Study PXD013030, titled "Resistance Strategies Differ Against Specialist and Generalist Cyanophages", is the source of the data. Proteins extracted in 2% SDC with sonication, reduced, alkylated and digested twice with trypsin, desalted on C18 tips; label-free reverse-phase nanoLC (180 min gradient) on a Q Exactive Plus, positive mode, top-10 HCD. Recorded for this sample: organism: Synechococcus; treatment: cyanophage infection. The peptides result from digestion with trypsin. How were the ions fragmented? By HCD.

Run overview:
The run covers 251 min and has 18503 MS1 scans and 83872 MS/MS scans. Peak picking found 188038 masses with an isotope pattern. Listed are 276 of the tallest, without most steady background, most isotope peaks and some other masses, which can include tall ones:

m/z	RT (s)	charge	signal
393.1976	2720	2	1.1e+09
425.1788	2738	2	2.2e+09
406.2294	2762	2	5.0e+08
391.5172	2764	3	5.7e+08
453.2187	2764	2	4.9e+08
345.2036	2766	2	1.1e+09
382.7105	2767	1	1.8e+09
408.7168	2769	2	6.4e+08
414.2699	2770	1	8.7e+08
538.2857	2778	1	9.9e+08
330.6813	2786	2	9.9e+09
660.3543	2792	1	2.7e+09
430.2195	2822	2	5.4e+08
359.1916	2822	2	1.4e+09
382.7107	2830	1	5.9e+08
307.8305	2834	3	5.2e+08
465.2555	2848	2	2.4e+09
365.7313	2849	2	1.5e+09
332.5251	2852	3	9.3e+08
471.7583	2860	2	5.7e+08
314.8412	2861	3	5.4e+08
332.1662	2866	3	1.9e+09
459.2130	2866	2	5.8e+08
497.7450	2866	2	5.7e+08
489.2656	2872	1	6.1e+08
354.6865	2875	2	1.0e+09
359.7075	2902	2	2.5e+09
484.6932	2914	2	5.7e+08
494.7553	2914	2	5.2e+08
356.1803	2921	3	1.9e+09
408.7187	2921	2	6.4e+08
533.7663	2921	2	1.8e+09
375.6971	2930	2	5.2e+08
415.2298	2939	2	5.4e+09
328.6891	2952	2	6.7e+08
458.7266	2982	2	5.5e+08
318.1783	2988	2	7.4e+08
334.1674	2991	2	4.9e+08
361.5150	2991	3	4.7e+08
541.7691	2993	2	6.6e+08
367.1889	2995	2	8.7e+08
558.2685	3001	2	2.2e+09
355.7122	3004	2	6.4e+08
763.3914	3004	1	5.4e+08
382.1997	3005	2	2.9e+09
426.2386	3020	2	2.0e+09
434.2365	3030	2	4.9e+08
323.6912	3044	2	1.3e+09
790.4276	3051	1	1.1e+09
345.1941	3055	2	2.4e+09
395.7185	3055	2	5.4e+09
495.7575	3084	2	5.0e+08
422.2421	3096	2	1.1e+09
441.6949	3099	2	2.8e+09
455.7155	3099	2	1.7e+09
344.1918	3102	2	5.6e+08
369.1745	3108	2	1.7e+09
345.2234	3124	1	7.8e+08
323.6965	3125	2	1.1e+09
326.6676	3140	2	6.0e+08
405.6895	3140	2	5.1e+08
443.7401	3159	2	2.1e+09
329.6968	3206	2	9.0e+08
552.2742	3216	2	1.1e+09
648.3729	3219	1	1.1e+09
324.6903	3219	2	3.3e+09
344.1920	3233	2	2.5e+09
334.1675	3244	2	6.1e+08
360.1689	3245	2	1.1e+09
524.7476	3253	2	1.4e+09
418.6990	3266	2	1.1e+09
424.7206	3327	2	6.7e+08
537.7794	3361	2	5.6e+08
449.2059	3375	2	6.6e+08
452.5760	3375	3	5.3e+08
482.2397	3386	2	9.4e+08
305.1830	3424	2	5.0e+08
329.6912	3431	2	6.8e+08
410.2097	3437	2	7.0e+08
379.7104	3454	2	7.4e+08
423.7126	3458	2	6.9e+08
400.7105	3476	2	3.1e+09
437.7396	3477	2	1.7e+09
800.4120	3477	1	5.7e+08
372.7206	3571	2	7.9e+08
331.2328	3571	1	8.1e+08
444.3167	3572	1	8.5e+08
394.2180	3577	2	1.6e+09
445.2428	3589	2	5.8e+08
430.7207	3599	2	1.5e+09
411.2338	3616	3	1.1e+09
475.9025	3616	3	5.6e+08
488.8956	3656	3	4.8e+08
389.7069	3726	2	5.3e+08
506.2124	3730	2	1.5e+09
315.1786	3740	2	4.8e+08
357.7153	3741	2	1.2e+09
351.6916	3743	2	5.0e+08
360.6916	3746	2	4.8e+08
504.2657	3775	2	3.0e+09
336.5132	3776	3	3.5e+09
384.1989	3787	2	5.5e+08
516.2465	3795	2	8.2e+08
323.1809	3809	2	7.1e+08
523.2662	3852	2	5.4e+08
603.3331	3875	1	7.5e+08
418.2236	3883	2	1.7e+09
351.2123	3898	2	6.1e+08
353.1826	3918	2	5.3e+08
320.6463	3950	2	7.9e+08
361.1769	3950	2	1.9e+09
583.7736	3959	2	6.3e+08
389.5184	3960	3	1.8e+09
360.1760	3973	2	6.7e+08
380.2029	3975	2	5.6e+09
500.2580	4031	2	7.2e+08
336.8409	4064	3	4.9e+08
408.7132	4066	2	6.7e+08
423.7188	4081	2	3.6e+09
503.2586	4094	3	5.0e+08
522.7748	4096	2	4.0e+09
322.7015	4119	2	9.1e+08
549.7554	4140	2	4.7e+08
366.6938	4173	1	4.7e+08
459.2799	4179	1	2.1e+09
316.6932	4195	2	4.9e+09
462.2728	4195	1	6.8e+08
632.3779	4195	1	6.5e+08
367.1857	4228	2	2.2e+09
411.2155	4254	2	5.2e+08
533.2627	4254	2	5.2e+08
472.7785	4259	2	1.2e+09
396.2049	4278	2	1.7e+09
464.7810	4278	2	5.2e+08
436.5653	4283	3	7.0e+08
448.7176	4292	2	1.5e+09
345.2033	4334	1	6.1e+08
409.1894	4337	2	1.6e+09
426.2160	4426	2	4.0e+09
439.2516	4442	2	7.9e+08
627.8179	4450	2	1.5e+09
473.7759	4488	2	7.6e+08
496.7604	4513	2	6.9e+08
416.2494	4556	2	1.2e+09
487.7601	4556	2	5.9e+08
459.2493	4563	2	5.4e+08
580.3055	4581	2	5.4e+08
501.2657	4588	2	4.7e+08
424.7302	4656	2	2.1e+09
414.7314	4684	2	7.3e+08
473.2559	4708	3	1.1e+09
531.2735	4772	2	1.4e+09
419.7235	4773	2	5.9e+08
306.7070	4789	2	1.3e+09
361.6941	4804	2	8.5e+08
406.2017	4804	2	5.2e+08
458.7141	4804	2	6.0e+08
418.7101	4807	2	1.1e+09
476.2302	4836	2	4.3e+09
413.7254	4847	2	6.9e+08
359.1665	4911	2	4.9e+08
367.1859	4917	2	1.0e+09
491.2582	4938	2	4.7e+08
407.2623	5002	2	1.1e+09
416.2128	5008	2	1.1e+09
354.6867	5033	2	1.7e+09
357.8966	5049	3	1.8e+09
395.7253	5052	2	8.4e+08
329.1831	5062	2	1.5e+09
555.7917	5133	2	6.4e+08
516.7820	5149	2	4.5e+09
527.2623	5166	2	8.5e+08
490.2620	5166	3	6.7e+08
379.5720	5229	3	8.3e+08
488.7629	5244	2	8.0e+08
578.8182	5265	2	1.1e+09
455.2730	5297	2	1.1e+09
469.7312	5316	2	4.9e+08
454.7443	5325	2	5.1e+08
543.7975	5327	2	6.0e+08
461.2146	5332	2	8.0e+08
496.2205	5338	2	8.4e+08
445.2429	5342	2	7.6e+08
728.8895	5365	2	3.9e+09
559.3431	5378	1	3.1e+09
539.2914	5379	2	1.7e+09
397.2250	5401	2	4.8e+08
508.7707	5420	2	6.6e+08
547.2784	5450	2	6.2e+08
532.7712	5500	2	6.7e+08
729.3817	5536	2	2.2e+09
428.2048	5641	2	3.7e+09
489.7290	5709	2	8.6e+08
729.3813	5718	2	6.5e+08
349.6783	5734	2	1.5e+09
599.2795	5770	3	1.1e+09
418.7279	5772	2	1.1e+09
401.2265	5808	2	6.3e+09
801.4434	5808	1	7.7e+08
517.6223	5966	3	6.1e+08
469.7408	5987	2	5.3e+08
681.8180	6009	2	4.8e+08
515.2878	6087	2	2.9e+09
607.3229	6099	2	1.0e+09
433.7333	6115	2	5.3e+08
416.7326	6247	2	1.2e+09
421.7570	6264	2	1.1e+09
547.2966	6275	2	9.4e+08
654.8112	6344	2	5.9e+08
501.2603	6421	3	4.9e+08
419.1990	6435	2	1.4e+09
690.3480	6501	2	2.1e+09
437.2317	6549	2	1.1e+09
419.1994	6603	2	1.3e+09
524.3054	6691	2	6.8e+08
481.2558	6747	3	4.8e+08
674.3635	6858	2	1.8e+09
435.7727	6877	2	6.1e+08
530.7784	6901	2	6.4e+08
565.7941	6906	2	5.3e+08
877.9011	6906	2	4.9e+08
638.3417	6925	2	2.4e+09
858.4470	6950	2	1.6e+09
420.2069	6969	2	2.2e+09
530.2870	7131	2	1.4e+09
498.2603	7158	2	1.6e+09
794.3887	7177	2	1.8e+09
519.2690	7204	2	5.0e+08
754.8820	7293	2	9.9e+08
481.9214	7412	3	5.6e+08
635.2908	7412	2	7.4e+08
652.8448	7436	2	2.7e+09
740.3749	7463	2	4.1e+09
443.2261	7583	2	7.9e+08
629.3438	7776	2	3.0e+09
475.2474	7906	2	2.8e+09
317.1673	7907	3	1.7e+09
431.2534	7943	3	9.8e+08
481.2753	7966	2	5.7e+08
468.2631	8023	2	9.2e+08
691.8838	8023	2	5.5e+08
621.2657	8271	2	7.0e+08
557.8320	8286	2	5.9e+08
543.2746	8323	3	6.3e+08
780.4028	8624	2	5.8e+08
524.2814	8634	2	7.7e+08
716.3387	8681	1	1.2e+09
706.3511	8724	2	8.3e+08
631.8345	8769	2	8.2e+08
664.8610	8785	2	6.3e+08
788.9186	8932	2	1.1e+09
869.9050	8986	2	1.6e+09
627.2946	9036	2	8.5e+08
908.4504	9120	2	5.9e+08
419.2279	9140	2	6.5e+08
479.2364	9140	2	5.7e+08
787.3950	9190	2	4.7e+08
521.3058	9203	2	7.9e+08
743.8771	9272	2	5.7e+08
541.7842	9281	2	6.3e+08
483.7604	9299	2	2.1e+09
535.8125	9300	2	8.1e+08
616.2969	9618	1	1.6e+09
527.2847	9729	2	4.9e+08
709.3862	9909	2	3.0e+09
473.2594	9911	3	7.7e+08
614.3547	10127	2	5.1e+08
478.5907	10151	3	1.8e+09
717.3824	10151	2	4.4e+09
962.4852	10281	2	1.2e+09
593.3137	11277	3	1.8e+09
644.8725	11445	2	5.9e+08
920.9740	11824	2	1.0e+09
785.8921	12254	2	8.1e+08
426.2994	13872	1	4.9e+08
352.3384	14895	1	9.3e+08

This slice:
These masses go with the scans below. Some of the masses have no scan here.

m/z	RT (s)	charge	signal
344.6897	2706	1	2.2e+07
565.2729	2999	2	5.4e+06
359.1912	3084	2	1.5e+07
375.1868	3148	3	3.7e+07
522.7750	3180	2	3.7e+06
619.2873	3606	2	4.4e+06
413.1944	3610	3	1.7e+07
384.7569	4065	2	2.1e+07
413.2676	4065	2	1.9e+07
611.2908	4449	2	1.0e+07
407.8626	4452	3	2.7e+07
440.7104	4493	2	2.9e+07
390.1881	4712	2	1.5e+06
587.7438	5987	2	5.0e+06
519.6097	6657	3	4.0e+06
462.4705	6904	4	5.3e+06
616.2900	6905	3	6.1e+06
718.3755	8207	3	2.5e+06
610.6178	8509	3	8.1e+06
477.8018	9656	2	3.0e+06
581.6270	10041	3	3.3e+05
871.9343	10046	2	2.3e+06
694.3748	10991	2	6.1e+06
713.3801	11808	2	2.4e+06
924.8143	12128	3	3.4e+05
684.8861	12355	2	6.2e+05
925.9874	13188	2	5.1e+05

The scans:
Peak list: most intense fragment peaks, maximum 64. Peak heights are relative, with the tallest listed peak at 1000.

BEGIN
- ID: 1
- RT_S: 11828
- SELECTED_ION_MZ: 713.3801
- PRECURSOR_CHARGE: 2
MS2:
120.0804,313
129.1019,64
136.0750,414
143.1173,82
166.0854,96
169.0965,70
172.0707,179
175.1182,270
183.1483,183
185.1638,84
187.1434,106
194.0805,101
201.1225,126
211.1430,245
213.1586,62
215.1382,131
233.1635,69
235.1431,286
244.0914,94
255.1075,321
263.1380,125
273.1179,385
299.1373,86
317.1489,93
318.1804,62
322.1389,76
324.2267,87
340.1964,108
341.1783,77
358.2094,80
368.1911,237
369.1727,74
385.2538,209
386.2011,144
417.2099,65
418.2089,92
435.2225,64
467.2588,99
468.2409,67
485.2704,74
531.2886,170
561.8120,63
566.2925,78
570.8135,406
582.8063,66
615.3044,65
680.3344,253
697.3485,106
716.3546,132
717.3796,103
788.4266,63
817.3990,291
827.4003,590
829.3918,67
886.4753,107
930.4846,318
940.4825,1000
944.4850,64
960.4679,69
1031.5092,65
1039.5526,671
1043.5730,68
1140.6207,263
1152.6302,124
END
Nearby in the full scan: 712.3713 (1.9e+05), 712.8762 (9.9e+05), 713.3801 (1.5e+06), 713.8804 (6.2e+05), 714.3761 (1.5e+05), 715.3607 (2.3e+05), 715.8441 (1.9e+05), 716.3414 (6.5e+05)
Plausible peptides:
  DGLPLLTTDDPLR (confidence 99%)
Peak annotations: y1 = 175.12, y3 = 385.25, y5 = 615.30, y6 = 716.35, y7 = 817.40, y8 = 930.48, y9 = 1043.57, y10 = 1140.62, y10^2 = 570.81, y10-18^2 = 561.81

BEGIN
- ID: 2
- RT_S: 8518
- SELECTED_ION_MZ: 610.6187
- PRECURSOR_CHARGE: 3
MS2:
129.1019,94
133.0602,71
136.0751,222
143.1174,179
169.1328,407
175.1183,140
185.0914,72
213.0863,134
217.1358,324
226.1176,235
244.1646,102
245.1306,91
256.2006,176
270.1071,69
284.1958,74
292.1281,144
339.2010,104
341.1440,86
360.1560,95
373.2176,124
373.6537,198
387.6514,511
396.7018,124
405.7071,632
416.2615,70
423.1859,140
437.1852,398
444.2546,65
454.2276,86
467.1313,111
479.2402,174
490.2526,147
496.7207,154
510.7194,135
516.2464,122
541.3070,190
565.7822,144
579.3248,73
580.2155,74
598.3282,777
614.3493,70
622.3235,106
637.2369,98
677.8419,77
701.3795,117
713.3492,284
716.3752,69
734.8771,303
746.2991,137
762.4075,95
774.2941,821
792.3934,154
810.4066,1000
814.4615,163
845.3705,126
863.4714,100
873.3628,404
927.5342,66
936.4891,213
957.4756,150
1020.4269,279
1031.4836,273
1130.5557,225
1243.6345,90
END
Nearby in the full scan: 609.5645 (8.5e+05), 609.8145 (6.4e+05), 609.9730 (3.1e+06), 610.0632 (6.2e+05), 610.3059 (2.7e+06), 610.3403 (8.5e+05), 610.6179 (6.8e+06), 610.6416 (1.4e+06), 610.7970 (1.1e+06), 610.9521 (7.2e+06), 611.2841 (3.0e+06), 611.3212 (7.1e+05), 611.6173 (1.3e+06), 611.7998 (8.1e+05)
Plausible peptides:
  C[Pyro-carbamidomethyl]DAHLGHVFPDGPAPTR (confidence 70%)
  something unlisted (confidence 30%)
Peak annotations: y1 = 175.12, y3 = 373.22, y4 = 444.25, y5 = 541.31, y6 = 598.33, y7 = 713.35, y8 = 810.41, y8^2 = 405.71, y9 = 957.48, y9^2 = 479.24, b4 = 467.13, b5 = 580.22, b6 = 637.24, b7 = 774.29, b7^2 = 387.65, b8 = 873.36, b8^2 = 437.19, b9 = 1020.43, b9^2 = 510.72, y8-18 = 792.39, y8-18^2 = 396.70, a7 = 746.30, a8 = 845.37, internal PD-28 = 185.09, internal PD = 213.09, internal GPA = 226.12, internal PDG = 270.11, internal DGPA = 341.14, internal FPD = 360.16

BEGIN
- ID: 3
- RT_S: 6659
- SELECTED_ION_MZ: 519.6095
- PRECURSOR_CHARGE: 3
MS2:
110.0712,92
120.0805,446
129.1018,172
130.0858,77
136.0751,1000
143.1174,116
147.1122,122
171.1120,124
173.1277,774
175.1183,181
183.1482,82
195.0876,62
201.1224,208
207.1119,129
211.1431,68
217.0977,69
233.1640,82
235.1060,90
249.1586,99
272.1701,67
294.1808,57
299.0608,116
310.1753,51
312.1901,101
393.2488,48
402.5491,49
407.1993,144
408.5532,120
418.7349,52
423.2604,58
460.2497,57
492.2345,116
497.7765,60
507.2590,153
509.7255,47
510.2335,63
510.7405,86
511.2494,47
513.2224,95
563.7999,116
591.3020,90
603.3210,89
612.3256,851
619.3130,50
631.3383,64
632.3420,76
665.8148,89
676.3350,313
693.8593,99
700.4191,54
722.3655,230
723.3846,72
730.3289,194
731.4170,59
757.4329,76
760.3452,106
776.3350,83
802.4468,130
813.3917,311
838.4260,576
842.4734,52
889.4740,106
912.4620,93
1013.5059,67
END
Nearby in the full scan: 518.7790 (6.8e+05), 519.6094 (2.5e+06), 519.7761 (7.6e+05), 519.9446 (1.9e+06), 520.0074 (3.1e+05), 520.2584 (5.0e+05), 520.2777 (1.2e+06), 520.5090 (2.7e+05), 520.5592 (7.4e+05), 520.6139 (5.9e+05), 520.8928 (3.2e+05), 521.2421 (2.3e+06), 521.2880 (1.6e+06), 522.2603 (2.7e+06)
Plausible peptides:
  IGYPLTVHGTGGQTR (confidence 99%)
Peak annotations: y1 = 175.12, y6 = 619.31, y7 = 676.34, y8 = 813.39, y8^2 = 407.20, y9 = 912.46, y10 = 1013.51, y10^2 = 507.26, y11^2 = 563.80, y12^2 = 612.33, y12^3 = 408.55, y13^2 = 693.86, y14^2 = 722.37, b2 = 171.11, y12-18^2 = 603.32, a2 = 143.12, internal TV-28 = 173.13, internal PL-28 = 183.15, internal HG = 195.09, internal TV = 201.12, internal PL = 211.14, internal PLT-18 = 294.18, internal PLT = 312.19, immonium H = 110.07, immonium Y = 136.08

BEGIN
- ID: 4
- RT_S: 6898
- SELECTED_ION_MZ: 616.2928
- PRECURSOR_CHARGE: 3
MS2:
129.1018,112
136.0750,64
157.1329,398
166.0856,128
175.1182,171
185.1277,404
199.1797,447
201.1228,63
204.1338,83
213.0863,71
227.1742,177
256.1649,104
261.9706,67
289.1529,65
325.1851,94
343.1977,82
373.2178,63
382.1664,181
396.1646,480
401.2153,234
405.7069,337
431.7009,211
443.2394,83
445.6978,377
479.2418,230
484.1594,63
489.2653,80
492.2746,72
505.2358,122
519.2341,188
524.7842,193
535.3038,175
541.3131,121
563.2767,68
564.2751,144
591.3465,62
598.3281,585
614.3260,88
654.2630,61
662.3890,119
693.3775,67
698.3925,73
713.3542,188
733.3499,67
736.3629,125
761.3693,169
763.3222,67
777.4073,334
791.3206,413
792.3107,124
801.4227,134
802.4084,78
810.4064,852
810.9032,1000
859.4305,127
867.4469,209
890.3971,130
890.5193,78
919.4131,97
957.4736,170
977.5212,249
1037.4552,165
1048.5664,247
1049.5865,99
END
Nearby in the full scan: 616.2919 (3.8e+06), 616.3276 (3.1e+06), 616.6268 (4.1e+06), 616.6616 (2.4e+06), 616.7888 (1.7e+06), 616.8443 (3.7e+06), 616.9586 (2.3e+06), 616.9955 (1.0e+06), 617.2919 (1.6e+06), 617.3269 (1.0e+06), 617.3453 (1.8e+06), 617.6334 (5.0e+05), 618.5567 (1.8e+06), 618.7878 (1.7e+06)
Plausible peptides:
  C[Carbamidomethyl]DAHLGHVFPDGPAPTR (confidence 99%)
Peak annotations: y1 = 175.12, y3 = 373.22, y6 = 598.33, y7 = 713.35, y8 = 810.41, y8^2 = 405.71, y9 = 957.47, y9^2 = 479.24, b4 = 484.16, b6 = 654.26, b7 = 791.32, b7^2 = 396.16, b8 = 890.40, b8^2 = 445.70, b9 = 1037.46, b9^2 = 519.23, a7 = 763.32, internal PD = 213.09

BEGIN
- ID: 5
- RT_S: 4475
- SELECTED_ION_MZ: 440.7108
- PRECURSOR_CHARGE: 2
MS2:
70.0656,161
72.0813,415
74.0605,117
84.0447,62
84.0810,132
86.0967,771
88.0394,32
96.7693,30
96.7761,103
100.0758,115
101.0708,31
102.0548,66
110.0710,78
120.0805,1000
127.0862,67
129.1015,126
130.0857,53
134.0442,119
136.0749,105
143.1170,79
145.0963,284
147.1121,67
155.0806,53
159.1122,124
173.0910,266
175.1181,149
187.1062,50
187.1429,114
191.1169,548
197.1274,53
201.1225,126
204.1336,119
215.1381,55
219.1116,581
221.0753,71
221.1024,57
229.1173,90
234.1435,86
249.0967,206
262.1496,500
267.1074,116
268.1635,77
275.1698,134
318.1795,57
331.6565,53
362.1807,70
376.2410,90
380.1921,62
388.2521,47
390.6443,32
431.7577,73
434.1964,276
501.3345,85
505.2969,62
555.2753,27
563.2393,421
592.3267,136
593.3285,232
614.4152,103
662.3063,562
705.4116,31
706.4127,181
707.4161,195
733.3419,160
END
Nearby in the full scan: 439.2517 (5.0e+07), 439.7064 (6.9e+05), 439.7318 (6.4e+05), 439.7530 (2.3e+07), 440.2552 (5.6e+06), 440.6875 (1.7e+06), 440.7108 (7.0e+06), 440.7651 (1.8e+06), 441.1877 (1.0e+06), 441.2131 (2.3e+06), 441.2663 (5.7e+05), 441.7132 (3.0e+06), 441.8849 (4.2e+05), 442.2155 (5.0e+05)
Plausible peptides:
  FAVEGDSR (confidence 99%)
Peak annotations: y1 = 175.12, y2 = 262.15, y4 = 434.20, y5 = 563.24, y6 = 662.31, y6^2 = 331.66, y7 = 733.34, b2 = 219.11, b3 = 318.18, a2 = 191.12, internal VE-28 = 201.12, internal VE = 229.12, immonium V = 72.08, immonium E-18 = 84.04, immonium D = 88.04, immonium E = 102.05, immonium F = 120.08

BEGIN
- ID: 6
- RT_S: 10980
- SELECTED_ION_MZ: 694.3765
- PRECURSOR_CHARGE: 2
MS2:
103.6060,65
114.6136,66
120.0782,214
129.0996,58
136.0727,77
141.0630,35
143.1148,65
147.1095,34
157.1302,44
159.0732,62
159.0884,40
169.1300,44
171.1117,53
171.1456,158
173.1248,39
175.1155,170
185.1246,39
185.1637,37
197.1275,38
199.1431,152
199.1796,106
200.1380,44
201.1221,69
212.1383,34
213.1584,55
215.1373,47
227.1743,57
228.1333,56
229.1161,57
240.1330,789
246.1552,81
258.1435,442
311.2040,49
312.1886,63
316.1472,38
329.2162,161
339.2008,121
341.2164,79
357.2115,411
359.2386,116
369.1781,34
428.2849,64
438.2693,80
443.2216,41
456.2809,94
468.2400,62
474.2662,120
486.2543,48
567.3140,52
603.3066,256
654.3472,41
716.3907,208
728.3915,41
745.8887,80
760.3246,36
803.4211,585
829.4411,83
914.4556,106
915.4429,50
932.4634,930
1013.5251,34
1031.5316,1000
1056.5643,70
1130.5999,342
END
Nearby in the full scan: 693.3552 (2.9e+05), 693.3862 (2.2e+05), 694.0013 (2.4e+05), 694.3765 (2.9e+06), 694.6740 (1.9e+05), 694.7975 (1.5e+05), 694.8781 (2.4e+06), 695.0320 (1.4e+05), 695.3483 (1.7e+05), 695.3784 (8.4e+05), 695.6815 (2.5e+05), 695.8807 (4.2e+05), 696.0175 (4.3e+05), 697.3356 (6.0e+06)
Plausible peptides:
  GTVVVESIEDLAR (confidence 99%)
Peak annotations: y1 = 175.12, y2 = 246.16, y3 = 359.24, y4 = 474.27, y5 = 603.31, y6 = 716.39, y7 = 803.42, y8 = 932.46, y9 = 1031.53, y10 = 1130.60, b2 = 159.07, b3 = 258.14, b4 = 357.21, b5 = 456.28, y8-18 = 914.46, y8-17 = 915.44, y9-18 = 1013.53, b2-18 = 141.06, b3-18 = 240.13, b4-18 = 339.20, b5-18 = 438.27, b6-18 = 567.31, b7-18 = 654.35, a4 = 329.22, a5 = 428.28, internal VV = 199.14, internal TV = 201.12, internal VE = 229.12, internal VES = 316.15

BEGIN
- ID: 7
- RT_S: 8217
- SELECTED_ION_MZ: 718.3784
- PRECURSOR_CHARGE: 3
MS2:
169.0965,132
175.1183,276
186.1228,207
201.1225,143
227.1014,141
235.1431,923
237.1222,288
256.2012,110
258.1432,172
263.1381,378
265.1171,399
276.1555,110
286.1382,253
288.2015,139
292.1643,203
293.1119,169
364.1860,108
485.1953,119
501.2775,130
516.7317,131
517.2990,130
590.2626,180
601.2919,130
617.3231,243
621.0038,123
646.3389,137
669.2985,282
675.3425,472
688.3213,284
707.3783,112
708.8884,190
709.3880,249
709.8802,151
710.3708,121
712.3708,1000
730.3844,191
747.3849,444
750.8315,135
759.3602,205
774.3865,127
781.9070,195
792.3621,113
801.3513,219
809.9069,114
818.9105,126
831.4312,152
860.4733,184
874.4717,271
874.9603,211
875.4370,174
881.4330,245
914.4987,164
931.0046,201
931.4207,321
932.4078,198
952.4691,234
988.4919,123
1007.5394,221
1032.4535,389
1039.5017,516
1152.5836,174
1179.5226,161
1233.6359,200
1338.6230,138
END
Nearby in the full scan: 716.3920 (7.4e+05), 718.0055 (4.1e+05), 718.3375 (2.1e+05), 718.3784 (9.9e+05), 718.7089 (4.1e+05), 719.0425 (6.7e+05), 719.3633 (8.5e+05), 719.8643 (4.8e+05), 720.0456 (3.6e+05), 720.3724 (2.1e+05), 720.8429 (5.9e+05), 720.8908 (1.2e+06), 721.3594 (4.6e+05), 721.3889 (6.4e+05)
Plausible peptides:
  EYLK[Carbamidomethyl]SNKPEFITEIQEK (confidence 65%)
  EYLKSNK[Carbamidomethyl]PEFITEIQEK (confidence 10%)
  something unlisted (confidence 25%)
The site of the modification is ambiguous.
Peak annotations, taking the likeliest candidate: y2 = 276.16, y4 = 517.30, y5 = 646.34, y6 = 747.38, y7 = 860.47, y8 = 1007.54, y10 = 1233.64, y10^2 = 617.32, y13^2 = 781.91, y14^2 = 874.47, y15^2 = 931.00, y15^3 = 621.00, b2 = 293.11, b13^2 = 818.91, y2-18 = 258.14, b6-18 = 774.39, b13-18^2 = 809.91, a2 = 265.12, p-18^3 = 712.37

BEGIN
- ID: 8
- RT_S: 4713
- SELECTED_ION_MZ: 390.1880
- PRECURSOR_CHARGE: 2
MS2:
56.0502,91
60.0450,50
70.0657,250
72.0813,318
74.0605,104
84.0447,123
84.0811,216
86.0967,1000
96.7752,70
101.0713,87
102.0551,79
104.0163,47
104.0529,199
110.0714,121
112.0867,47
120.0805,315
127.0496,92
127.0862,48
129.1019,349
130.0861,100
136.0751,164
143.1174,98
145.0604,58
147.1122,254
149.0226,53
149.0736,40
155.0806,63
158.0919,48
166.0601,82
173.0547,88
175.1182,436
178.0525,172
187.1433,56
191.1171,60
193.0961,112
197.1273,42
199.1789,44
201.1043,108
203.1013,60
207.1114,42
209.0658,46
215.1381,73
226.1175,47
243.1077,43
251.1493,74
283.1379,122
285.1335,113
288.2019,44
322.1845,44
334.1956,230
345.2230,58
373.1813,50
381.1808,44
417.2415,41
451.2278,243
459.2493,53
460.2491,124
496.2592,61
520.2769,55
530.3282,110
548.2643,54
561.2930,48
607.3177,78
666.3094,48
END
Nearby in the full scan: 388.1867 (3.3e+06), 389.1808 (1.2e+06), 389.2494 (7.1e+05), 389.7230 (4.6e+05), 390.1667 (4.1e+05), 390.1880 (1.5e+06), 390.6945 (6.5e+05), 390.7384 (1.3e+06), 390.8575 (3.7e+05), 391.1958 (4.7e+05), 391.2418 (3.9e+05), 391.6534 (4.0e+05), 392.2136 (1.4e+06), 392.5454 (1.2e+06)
Plausible peptides:
  GDGVFER (confidence 80%)
  something unlisted (confidence 20%)
Peak annotations: y1 = 175.12, y3 = 451.23, y5 = 607.32, b2 = 173.05, y1-17 = 158.09, a2 = 145.06, p-18^2 = 381.18, immonium V = 72.08, immonium E-18 = 84.04, immonium E = 102.06, immonium R-17 = 112.09, immonium F = 120.08

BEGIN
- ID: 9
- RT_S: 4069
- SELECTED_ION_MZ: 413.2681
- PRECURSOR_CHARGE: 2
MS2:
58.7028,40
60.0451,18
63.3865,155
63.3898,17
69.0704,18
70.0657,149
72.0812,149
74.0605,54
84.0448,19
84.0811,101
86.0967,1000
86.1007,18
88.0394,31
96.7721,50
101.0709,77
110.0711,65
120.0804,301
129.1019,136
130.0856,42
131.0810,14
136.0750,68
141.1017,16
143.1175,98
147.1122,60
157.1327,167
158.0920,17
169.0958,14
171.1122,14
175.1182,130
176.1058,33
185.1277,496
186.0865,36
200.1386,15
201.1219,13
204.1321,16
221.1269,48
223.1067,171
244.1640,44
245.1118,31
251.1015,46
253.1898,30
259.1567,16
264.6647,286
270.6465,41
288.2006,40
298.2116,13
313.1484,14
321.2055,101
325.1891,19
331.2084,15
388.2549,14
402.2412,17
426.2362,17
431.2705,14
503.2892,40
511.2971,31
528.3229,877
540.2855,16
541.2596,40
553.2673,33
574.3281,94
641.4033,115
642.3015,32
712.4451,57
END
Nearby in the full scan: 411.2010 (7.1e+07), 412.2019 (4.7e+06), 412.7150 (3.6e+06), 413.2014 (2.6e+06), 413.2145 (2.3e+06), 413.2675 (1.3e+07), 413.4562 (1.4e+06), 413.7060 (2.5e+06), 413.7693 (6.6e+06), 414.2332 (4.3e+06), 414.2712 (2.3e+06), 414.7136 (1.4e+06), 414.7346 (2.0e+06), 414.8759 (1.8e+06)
Plausible peptides:
  IAIPAK[Carbamidomethyl]R (confidence 60%)
  something unlisted (confidence 40%)
Peak annotations: y1 = 175.12, y3 = 431.27, y4 = 528.32, y4^2 = 264.66, y5 = 641.40, y5^2 = 321.21, y6 = 712.45, b2 = 185.13, b3 = 298.21, y1-17 = 158.09, y4-17 = 511.30, a2 = 157.13, internal PA-28 = 141.10, internal PA = 169.10, immonium P = 70.07, immonium L/I = 86.10

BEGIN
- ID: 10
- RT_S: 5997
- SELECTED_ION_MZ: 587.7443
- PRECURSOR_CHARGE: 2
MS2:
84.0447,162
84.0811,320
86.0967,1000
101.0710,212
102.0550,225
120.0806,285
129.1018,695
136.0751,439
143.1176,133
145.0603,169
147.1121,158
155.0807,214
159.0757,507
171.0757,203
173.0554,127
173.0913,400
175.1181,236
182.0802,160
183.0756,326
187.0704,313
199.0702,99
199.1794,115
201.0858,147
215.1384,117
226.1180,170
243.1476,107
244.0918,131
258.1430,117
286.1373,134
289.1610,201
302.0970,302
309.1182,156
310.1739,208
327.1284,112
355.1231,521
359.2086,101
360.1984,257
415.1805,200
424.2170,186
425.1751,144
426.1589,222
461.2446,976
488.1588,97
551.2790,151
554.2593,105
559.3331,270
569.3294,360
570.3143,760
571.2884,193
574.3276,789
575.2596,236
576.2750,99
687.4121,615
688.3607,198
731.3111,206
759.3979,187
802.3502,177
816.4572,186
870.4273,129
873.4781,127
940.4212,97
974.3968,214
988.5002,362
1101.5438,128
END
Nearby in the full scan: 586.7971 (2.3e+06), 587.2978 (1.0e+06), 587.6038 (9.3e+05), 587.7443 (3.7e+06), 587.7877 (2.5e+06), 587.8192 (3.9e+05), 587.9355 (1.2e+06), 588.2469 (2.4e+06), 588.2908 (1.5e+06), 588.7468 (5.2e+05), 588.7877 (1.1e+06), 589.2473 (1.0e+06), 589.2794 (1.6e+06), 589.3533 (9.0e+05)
Plausible peptides:
  EAGDAC[Carbamidomethyl]FNKY (confidence 99%)
Peak annotations: y1 = 182.08, y2 = 310.17, y3 = 424.22, y4 = 571.29, y5 = 731.31, y6 = 802.35, y8 = 974.40, b2 = 201.09, y4-17 = 554.26, b2-18 = 183.08, b4-18 = 355.12, b5-18 = 426.16, a1 = 102.06, a2 = 173.09, internal AGD = 244.09, immonium E-18 = 84.04, immonium K-17 = 84.08, immonium F = 120.08, immonium Y = 136.08

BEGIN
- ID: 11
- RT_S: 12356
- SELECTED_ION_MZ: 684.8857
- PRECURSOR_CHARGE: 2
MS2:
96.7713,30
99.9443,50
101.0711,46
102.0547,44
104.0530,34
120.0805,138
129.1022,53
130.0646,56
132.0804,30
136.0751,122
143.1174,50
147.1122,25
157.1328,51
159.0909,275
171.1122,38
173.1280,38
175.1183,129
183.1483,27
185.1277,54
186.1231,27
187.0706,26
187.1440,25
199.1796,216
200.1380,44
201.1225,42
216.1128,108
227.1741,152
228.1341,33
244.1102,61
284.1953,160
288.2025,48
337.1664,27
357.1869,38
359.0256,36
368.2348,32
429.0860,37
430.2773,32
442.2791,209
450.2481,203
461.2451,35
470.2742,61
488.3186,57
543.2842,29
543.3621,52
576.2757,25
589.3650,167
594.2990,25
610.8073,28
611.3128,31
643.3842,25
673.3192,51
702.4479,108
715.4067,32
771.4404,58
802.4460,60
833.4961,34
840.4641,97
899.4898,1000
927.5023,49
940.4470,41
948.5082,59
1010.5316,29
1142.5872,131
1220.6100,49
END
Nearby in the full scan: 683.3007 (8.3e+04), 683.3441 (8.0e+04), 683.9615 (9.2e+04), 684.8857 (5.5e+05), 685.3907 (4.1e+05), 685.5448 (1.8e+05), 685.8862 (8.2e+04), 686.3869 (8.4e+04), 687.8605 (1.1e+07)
Plausible peptides:
  LLGWPSGDLAALR (confidence 99%)
Peak annotations: y1 = 175.12, y2 = 288.20, y4 = 430.28, y5 = 543.36, y7 = 715.41, y8 = 802.45, y9 = 899.49, y9^2 = 450.25, y10^2 = 543.28, y11 = 1142.59, b2 = 227.17, b3 = 284.20, b4 = 470.27, b10 = 1010.53, a2 = 199.18, a4 = 442.28, internal LG-28 = 143.12, internal LA-28 = 157.13, internal LG = 171.11, internal LA = 185.13, immonium W = 159.09

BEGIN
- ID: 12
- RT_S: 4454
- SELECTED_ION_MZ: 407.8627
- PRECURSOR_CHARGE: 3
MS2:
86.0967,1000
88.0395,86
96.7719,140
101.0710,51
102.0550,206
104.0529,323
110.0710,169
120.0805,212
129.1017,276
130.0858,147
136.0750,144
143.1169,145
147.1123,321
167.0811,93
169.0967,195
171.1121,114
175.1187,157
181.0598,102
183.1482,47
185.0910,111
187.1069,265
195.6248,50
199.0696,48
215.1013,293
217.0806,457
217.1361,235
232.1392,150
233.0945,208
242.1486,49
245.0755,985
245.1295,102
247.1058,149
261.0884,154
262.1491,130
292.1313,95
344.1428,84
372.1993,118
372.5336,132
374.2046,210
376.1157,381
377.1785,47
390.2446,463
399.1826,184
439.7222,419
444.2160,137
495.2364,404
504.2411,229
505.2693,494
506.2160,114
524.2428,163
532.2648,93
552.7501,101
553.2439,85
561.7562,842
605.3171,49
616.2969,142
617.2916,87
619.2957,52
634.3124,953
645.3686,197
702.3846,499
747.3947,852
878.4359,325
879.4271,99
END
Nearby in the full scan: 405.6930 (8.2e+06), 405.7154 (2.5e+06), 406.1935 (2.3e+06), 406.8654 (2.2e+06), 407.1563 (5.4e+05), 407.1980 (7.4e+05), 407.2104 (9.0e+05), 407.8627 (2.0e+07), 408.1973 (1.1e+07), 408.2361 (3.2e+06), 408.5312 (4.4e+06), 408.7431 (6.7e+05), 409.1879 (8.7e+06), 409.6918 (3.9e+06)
Plausible peptides:
  VDEMLEDSRK (confidence 99%)
Peak annotations: y1 = 147.11, y3 = 390.24, y3^2 = 195.62, y4 = 505.27, y5 = 634.31, y6 = 747.39, y6^2 = 374.20, y7 = 878.44, y7^2 = 439.72, y8^2 = 504.24, y9^2 = 561.76, b2 = 215.10, b3 = 344.14, y1-18 = 129.10, y1-17 = 130.09, y5-18 = 616.30, y5-17 = 617.29, y8-18^2 = 495.24, y9-18^2 = 552.75, y9-17^2 = 553.24, a2 = 187.11, internal DE-28 = 217.08, internal ML-28 = 217.14, internal EM-28 = 233.09, internal DE = 245.08, internal ML = 245.13, internal EM = 261.09, internal DEM = 376.12, immonium L/I = 86.10, immonium D = 88.04, immonium E = 102.06, immonium M = 104.05

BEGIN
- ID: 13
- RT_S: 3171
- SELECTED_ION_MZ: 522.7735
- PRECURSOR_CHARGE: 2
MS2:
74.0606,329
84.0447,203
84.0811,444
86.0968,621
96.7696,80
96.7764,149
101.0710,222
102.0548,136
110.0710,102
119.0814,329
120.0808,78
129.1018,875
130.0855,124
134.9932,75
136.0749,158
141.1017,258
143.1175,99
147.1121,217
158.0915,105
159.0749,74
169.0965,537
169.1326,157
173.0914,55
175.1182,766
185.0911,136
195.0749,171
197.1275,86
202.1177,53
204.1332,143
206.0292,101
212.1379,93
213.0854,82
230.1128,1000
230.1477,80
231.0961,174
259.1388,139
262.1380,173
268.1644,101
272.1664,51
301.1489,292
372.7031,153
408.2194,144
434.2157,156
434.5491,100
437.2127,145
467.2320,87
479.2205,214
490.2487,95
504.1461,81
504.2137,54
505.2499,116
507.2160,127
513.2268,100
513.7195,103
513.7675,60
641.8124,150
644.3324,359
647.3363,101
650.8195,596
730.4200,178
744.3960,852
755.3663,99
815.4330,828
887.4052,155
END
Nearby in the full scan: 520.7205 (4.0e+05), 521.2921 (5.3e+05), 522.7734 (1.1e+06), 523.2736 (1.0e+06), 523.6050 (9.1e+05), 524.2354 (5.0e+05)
Plausible peptides:
  TQAPTQSGVR (confidence 90%)
Peak annotations: y1 = 175.12, y7 = 744.40, y7^2 = 372.70, y8 = 815.43, y8^2 = 408.22, b2 = 230.11, b3 = 301.15, y1-17 = 158.09, b2-17 = 213.09, a1 = 74.06, a2 = 202.12, p-18^2 = 513.77, immonium Q-17 = 84.04, immonium Q = 101.07

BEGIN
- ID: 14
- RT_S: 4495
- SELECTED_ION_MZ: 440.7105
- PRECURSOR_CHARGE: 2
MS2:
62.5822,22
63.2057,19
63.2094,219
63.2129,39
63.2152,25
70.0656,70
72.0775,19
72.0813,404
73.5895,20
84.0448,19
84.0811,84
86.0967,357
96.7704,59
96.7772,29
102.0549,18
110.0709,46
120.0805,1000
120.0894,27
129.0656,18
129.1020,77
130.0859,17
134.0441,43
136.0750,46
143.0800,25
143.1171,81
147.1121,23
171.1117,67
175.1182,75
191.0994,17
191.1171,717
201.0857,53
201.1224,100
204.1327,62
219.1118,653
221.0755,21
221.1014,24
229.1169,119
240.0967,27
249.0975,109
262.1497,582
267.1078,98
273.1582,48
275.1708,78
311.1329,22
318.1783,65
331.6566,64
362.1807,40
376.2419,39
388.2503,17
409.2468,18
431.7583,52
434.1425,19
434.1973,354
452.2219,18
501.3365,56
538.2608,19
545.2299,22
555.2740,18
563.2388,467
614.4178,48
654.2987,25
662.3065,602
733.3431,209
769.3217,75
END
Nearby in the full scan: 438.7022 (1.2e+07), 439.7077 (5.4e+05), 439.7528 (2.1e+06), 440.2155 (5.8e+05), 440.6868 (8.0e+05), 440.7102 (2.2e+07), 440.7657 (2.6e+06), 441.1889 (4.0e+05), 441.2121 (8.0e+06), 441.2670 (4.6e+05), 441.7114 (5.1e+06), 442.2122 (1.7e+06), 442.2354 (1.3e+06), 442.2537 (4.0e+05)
The same precursor as scan 5 and at about the same time. The peaks in common include that scan's b3, y1, y2, y4, y5, y6, y6^2 and y7.
Plausible peptides:
  FAVEGDSR (confidence 99%)
Peak annotations: y1 = 175.12, y2 = 262.15, y4 = 434.20, y5 = 563.24, y6 = 662.31, y6^2 = 331.66, y7 = 733.34, b2 = 219.11, b3 = 318.18, y5-18 = 545.23, a2 = 191.12, internal AV-28 = 143.12, internal AV = 171.11, internal VE-28 = 201.12, internal VE = 229.12, immonium V = 72.08, immonium E-18 = 84.04, immonium E = 102.05, immonium F = 120.08

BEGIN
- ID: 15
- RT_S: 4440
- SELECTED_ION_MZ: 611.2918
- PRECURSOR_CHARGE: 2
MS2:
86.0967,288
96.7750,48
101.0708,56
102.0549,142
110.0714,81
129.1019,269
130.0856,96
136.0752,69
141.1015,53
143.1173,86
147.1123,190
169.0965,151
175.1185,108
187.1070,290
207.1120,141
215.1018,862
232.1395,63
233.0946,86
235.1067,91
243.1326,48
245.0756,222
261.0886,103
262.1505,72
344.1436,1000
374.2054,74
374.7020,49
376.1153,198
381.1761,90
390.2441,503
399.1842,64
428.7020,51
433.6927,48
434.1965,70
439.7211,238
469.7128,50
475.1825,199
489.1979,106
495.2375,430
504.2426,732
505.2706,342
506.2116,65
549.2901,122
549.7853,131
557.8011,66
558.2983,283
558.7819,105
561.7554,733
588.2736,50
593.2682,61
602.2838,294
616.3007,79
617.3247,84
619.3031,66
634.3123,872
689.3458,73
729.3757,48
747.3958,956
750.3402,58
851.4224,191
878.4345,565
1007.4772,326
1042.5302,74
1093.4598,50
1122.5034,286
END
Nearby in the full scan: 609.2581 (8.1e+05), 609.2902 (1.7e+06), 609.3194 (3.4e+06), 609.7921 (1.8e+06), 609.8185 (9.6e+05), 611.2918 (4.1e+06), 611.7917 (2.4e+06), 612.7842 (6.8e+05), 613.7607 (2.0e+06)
Same neutral mass as scan 12, in a different charge state and at about the same time. The peaks in common include that scan's y4, y5, y6, y6^2, y7, y7^2, y8^2 and y9^2.
Plausible peptides:
  VDEMLEDSRK (confidence 99%)
Peak annotations: y1 = 147.11, y3 = 390.24, y4 = 505.27, y5 = 634.31, y6 = 747.40, y6^2 = 374.21, y7 = 878.43, y7^2 = 439.72, y8 = 1007.48, y8^2 = 504.24, y9 = 1122.50, y9^2 = 561.76, b2 = 215.10, b3 = 344.14, b4 = 475.18, y1-18 = 129.10, y1-17 = 130.09, y5-18 = 616.30, y8-18^2 = 495.24, a2 = 187.11, p-18^2 = 602.28, internal EM-28 = 233.09, internal LE = 243.13, internal DE = 245.08, internal EM = 261.09, internal DEM = 376.12, internal DEML = 489.20, immonium L/I = 86.10, immonium E = 102.05

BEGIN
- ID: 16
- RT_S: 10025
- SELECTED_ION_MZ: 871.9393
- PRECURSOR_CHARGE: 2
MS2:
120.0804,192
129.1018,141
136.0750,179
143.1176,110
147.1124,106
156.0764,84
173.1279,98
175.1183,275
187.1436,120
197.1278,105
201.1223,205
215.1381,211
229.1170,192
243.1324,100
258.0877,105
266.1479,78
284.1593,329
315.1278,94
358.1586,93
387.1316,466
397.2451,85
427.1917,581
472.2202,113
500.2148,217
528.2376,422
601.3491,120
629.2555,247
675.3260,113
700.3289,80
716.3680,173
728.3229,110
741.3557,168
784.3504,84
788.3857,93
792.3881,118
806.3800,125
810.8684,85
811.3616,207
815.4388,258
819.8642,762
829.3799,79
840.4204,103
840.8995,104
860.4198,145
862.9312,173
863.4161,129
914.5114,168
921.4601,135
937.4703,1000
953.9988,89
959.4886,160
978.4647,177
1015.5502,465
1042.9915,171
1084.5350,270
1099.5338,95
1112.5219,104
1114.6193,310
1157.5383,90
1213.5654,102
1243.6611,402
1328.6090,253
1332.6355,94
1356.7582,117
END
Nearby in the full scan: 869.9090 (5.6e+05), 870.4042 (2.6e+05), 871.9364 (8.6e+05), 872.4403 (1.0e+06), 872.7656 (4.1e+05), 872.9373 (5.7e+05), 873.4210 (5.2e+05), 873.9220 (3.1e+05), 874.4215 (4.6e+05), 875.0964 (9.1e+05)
Plausible peptides:
  C[Carbamidomethyl]PEIEVTVVDINQAR (confidence 99%)
Peak annotations: y1 = 175.12, y5 = 601.35, y6 = 716.37, y7 = 815.44, y8 = 914.51, y9 = 1015.55, y10 = 1114.62, y11 = 1243.66, y12 = 1356.76, b2 = 258.09, b3 = 387.13, b4 = 500.21, b5 = 629.26, b6 = 728.32, b7 = 829.38, b7-18 = 811.36, a4 = 472.22, a6 = 700.33, p-18^2 = 862.93, p-17^2 = 863.42

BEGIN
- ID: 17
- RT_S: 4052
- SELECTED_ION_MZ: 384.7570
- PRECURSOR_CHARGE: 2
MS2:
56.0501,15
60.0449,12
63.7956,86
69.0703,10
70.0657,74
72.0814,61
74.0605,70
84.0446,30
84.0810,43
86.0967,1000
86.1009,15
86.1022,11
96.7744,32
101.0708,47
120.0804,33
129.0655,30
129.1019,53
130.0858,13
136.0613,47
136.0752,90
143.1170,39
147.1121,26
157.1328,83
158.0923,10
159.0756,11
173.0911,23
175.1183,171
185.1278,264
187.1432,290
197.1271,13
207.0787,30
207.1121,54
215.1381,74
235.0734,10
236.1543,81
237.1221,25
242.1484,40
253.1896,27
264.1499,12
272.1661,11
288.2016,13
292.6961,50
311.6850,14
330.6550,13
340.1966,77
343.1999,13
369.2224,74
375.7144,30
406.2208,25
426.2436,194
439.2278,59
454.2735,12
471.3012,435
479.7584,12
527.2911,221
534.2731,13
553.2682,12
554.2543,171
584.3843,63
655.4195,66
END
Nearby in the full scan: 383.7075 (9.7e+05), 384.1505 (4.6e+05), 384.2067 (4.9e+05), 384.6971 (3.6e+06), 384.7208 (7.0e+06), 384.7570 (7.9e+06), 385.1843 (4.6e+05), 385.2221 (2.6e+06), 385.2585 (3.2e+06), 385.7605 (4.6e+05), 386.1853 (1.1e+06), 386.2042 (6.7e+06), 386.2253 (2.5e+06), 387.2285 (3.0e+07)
Plausible peptides:
  IAIPAKR (confidence 90%)
Peak annotations: y1 = 175.12, y4 = 471.30, y4^2 = 236.15, y5 = 584.38, y5^2 = 292.70, y6 = 655.42, b2 = 185.13, y1-17 = 158.09, y4-17 = 454.27, a2 = 157.13, immonium P = 70.07, immonium K-17 = 84.08, immonium L/I = 86.10
Probable second peptide in the scan: AGLTGPPR/2 at m/z 384.72, with b2 = 129.07, b3 = 242.15, y3 = 369.22, y4 = 426.24, y5 = 527.29

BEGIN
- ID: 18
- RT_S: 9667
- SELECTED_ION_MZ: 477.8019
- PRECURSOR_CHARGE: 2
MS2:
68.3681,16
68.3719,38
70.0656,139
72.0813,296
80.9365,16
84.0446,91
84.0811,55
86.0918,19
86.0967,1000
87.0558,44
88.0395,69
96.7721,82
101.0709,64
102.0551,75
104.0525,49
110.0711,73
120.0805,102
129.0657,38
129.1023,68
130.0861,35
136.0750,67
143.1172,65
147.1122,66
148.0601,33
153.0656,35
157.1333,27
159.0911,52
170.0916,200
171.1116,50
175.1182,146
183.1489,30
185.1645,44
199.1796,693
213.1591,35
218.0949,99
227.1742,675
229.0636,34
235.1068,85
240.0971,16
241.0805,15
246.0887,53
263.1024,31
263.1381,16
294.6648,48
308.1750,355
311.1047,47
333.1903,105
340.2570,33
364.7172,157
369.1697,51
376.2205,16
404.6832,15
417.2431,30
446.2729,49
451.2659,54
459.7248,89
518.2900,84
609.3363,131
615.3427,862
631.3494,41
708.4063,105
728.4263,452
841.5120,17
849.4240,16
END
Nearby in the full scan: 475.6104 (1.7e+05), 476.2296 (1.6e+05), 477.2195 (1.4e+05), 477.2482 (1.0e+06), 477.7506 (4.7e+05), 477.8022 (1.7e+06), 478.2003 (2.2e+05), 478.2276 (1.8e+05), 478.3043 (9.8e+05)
Plausible peptides:
  LILPTLER (confidence 99%)
Peak annotations: y1 = 175.12, y3 = 417.24, y4 = 518.29, y5 = 615.34, y5^2 = 308.18, y6 = 728.43, y6^2 = 364.72, y7 = 841.51, b2 = 227.17, b3 = 340.26, a2 = 199.18, immonium P = 70.07, immonium E-18 = 84.04, immonium L/I = 86.10, immonium E = 102.06

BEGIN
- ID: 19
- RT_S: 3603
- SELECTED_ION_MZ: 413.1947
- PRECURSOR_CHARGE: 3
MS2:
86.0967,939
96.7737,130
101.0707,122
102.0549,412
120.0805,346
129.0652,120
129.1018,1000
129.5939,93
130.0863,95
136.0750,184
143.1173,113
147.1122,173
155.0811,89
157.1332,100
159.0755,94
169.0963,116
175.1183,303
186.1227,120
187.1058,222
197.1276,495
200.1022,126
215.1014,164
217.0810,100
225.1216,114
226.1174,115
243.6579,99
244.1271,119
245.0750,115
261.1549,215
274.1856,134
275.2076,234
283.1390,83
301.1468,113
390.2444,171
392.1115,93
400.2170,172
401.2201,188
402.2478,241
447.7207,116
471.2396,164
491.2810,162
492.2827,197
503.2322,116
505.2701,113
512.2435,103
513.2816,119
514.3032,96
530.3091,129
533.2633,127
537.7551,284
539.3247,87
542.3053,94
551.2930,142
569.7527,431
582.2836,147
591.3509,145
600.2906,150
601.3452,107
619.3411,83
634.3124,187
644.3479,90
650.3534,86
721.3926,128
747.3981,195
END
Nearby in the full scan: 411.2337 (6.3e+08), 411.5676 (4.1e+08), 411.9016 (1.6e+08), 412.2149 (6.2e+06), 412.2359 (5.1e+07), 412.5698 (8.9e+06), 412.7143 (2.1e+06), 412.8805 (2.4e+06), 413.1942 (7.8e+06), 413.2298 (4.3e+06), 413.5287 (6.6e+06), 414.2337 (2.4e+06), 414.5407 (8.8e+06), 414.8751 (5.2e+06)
Relative to scan 15, the neutral mass is about 15.99 Da heavier. Shared peaks include scan 15's b2, y1, y3, y4, y5 and y6. Moved by the same mass, divided by the ion's charge: that scan's y7^2 to 447.72, y8^2 to 512.24, y9^2 to 569.75.
Plausible peptides:
  VDEM[Oxidation]LEDSRK (confidence 99%)
Peak annotations: y1 = 147.11, y3 = 390.24, y4 = 505.27, y5 = 634.31, y6 = 747.40, y7^2 = 447.72, y8^2 = 512.24, y9^2 = 569.75, b2 = 215.10, y1-18 = 129.10, y1-17 = 130.09, y8-18^2 = 503.23, y9-64^2 = 537.76, a2 = 187.11, internal DEM[Oxidation] = 392.11, immonium L/I = 86.10, immonium E = 102.05

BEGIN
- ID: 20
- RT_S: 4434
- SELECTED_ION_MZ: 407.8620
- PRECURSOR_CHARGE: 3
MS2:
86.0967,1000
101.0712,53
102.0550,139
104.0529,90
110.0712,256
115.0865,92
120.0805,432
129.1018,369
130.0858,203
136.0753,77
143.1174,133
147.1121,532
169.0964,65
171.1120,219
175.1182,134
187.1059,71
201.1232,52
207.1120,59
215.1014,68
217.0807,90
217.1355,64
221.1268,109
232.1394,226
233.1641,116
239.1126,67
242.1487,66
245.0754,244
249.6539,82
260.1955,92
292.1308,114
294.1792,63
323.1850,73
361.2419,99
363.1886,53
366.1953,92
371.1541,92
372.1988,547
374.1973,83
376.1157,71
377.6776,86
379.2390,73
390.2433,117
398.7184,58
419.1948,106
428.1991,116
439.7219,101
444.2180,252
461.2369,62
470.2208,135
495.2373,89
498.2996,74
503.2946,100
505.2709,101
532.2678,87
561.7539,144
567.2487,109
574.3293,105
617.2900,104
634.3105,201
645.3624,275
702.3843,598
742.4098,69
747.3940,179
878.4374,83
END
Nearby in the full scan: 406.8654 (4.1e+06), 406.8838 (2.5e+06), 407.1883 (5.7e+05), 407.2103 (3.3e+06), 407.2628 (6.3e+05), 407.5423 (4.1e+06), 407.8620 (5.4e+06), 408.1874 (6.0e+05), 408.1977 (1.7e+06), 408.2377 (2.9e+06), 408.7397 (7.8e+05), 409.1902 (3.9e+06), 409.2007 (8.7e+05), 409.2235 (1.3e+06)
The same precursor as scan 12 and at about the same time. The peaks in common include that scan's y3, y4, y5, y6, y6^2, y7, y7^2 and y9^2.
Plausible peptides:
  VDEMLEDSRK (confidence 99%)
Peak annotations: y1 = 147.11, y3 = 390.24, y4 = 505.27, y5 = 634.31, y6 = 747.39, y6^2 = 374.20, y7 = 878.44, y7^2 = 439.72, y9^2 = 561.75, b2 = 215.10, y1-18 = 129.10, y1-17 = 130.09, y5-17 = 617.29, y8-18^2 = 495.24, a2 = 187.11, internal DEM = 376.12, immonium L/I = 86.10, immonium E = 102.06, immonium M = 104.05

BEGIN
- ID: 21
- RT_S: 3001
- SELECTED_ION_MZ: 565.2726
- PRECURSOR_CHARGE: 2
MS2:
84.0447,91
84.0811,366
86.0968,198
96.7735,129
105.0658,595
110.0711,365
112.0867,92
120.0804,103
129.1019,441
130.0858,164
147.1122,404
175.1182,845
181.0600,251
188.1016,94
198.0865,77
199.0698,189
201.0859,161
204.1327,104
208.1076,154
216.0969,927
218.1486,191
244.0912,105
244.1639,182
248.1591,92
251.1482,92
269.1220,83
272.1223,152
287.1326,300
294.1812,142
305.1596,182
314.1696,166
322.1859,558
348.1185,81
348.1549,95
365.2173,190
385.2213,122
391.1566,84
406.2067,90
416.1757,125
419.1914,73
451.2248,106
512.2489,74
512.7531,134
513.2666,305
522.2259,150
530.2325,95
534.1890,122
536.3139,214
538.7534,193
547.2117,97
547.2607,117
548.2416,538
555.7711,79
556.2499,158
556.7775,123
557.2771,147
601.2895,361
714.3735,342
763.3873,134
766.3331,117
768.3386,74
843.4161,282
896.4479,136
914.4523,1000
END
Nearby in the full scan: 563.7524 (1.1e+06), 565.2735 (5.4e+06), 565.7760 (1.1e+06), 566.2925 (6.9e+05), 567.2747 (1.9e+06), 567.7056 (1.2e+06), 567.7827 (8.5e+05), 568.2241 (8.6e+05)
Plausible peptides:
  SQAEISEHTK (confidence 90%)
Peak annotations: y1 = 147.11, y2 = 248.16, y3 = 385.22, y5 = 601.29, y6 = 714.37, y7 = 843.42, y8 = 914.45, b2 = 216.10, b3 = 287.13, b4 = 416.18, y1-18 = 129.10, y1-17 = 130.09, y8-18 = 896.45, y9-18^2 = 512.75, b2-18 = 198.09, b2-17 = 199.07, b3-18 = 269.12, a2 = 188.10, internal AEI = 314.17, immonium E-18 = 84.04, immonium K-17 = 84.08, immonium L/I = 86.10, immonium H = 110.07

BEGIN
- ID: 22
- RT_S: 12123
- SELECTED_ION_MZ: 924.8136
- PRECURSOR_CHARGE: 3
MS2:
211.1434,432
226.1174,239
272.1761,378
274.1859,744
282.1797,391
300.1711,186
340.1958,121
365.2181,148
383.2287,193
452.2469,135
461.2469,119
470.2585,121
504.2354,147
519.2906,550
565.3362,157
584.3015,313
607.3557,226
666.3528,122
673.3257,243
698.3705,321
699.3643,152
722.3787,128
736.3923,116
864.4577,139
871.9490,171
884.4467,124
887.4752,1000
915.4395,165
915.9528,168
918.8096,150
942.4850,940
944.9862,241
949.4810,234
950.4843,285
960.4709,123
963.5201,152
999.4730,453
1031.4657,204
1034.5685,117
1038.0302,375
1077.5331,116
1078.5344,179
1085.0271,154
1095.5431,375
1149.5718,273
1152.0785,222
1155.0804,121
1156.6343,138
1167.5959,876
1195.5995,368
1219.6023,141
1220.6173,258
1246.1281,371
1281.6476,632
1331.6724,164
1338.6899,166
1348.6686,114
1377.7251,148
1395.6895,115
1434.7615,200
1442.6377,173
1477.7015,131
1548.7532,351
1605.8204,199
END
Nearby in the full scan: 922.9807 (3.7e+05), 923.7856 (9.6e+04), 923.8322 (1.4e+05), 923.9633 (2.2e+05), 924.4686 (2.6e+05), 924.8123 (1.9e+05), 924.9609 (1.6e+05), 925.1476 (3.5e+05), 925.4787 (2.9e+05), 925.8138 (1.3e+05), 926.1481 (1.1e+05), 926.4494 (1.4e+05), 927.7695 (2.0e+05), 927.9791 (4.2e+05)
Plausible peptides:
  PLATSLDWDPNKGPLPQPLIDDDVR (confidence 99%)
Peak annotations: y2 = 274.19, y4 = 504.24, y8 = 942.49, y10 = 1167.60, y10^2 = 584.30, y12 = 1377.73, y13 = 1434.76, y16^2 = 887.48, y17^2 = 944.99, y18^2 = 1038.03, y19^2 = 1095.54, y20^2 = 1152.08, y21^2 = 1195.60, y22^2 = 1246.13, y23^2 = 1281.65, b2 = 211.14, b3 = 282.18, b4 = 383.23, b5 = 470.26, b7 = 698.37, b8 = 884.45, b9 = 999.47, b13 = 1395.69, b15 = 1605.82, b4-18 = 365.22, b5-18 = 452.25, b6-18 = 565.34, p-18^3 = 918.81, internal PQ = 226.12, internal PNK = 340.20, internal PNKGPL = 607.36

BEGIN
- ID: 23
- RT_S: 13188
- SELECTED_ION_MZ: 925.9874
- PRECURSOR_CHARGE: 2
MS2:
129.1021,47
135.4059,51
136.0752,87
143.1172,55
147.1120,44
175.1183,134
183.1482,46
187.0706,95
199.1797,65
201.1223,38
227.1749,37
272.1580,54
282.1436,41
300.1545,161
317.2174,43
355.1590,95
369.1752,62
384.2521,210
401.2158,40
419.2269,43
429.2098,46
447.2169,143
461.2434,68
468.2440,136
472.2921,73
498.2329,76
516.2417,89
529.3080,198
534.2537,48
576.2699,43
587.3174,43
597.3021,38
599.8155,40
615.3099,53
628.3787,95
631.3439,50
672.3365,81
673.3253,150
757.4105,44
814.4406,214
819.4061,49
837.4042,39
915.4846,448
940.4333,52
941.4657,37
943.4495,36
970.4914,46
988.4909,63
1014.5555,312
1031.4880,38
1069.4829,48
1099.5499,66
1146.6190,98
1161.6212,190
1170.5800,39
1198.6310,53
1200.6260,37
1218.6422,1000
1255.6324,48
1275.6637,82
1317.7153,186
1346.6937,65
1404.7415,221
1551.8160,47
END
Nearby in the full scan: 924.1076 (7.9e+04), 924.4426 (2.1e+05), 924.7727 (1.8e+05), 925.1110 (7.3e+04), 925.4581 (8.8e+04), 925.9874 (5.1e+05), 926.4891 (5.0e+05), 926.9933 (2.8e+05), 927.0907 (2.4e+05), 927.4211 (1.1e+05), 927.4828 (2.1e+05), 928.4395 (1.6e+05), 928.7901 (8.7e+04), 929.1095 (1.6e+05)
Plausible peptides:
  EGLFSVGFVTGEVGPSLR (confidence 99%)
Peak annotations: y1 = 175.12, y5 = 529.31, y6 = 628.38, y7 = 757.41, y8 = 814.44, y9 = 915.48, y10 = 1014.56, y11 = 1161.62, y12 = 1218.64, y13 = 1317.72, y14 = 1404.74, y15 = 1551.82, b2 = 187.07, b3 = 300.15, b4 = 447.22, b5 = 534.25, b8 = 837.40, y12-18 = 1200.63, b3-18 = 282.14, b4-18 = 429.21, b5-18 = 516.24, b6-18 = 615.31, b7-18 = 672.34, b8-18 = 819.41, a3 = 272.16, a4 = 419.23, internal VT = 201.12

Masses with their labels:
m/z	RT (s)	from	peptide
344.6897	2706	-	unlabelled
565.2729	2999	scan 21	SQAEISEHTK
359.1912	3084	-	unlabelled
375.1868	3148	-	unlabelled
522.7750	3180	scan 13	TQAPTQSGVR
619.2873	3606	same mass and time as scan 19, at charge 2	VDEM[Oxidation]LEDSRK
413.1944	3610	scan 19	VDEM[Oxidation]LEDSRK
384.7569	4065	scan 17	IAIPAKR
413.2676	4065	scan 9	IAIPAK[Carbamidomethyl]R (uncertain)
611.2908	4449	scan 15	VDEMLEDSRK
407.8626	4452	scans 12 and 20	VDEMLEDSRK
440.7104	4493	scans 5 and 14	FAVEGDSR
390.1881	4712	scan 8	GDGVFER (uncertain)
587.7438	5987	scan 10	EAGDAC[Carbamidomethyl]FNKY
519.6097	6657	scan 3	IGYPLTVHGTGGQTR
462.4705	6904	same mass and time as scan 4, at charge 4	C[Carbamidomethyl]DAHLGHVFPDGPAPTR
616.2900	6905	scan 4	C[Carbamidomethyl]DAHLGHVFPDGPAPTR
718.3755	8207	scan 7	EYLK[Carbamidomethyl]SNKPEFITEIQEK (uncertain)
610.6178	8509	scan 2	C[Pyro-carbamidomethyl]DAHLGHVFPDGPAPTR (uncertain)
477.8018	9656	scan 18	LILPTLER
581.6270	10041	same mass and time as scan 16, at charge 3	C[Carbamidomethyl]PEIEVTVVDINQAR
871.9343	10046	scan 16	C[Carbamidomethyl]PEIEVTVVDINQAR
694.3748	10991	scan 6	GTVVVESIEDLAR
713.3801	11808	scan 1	DGLPLLTTDDPLR
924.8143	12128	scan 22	PLATSLDWDPNKGPLPQPLIDDDVR
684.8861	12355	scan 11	LLGWPSGDLAALR
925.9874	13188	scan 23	EGLFSVGFVTGEVGPSLR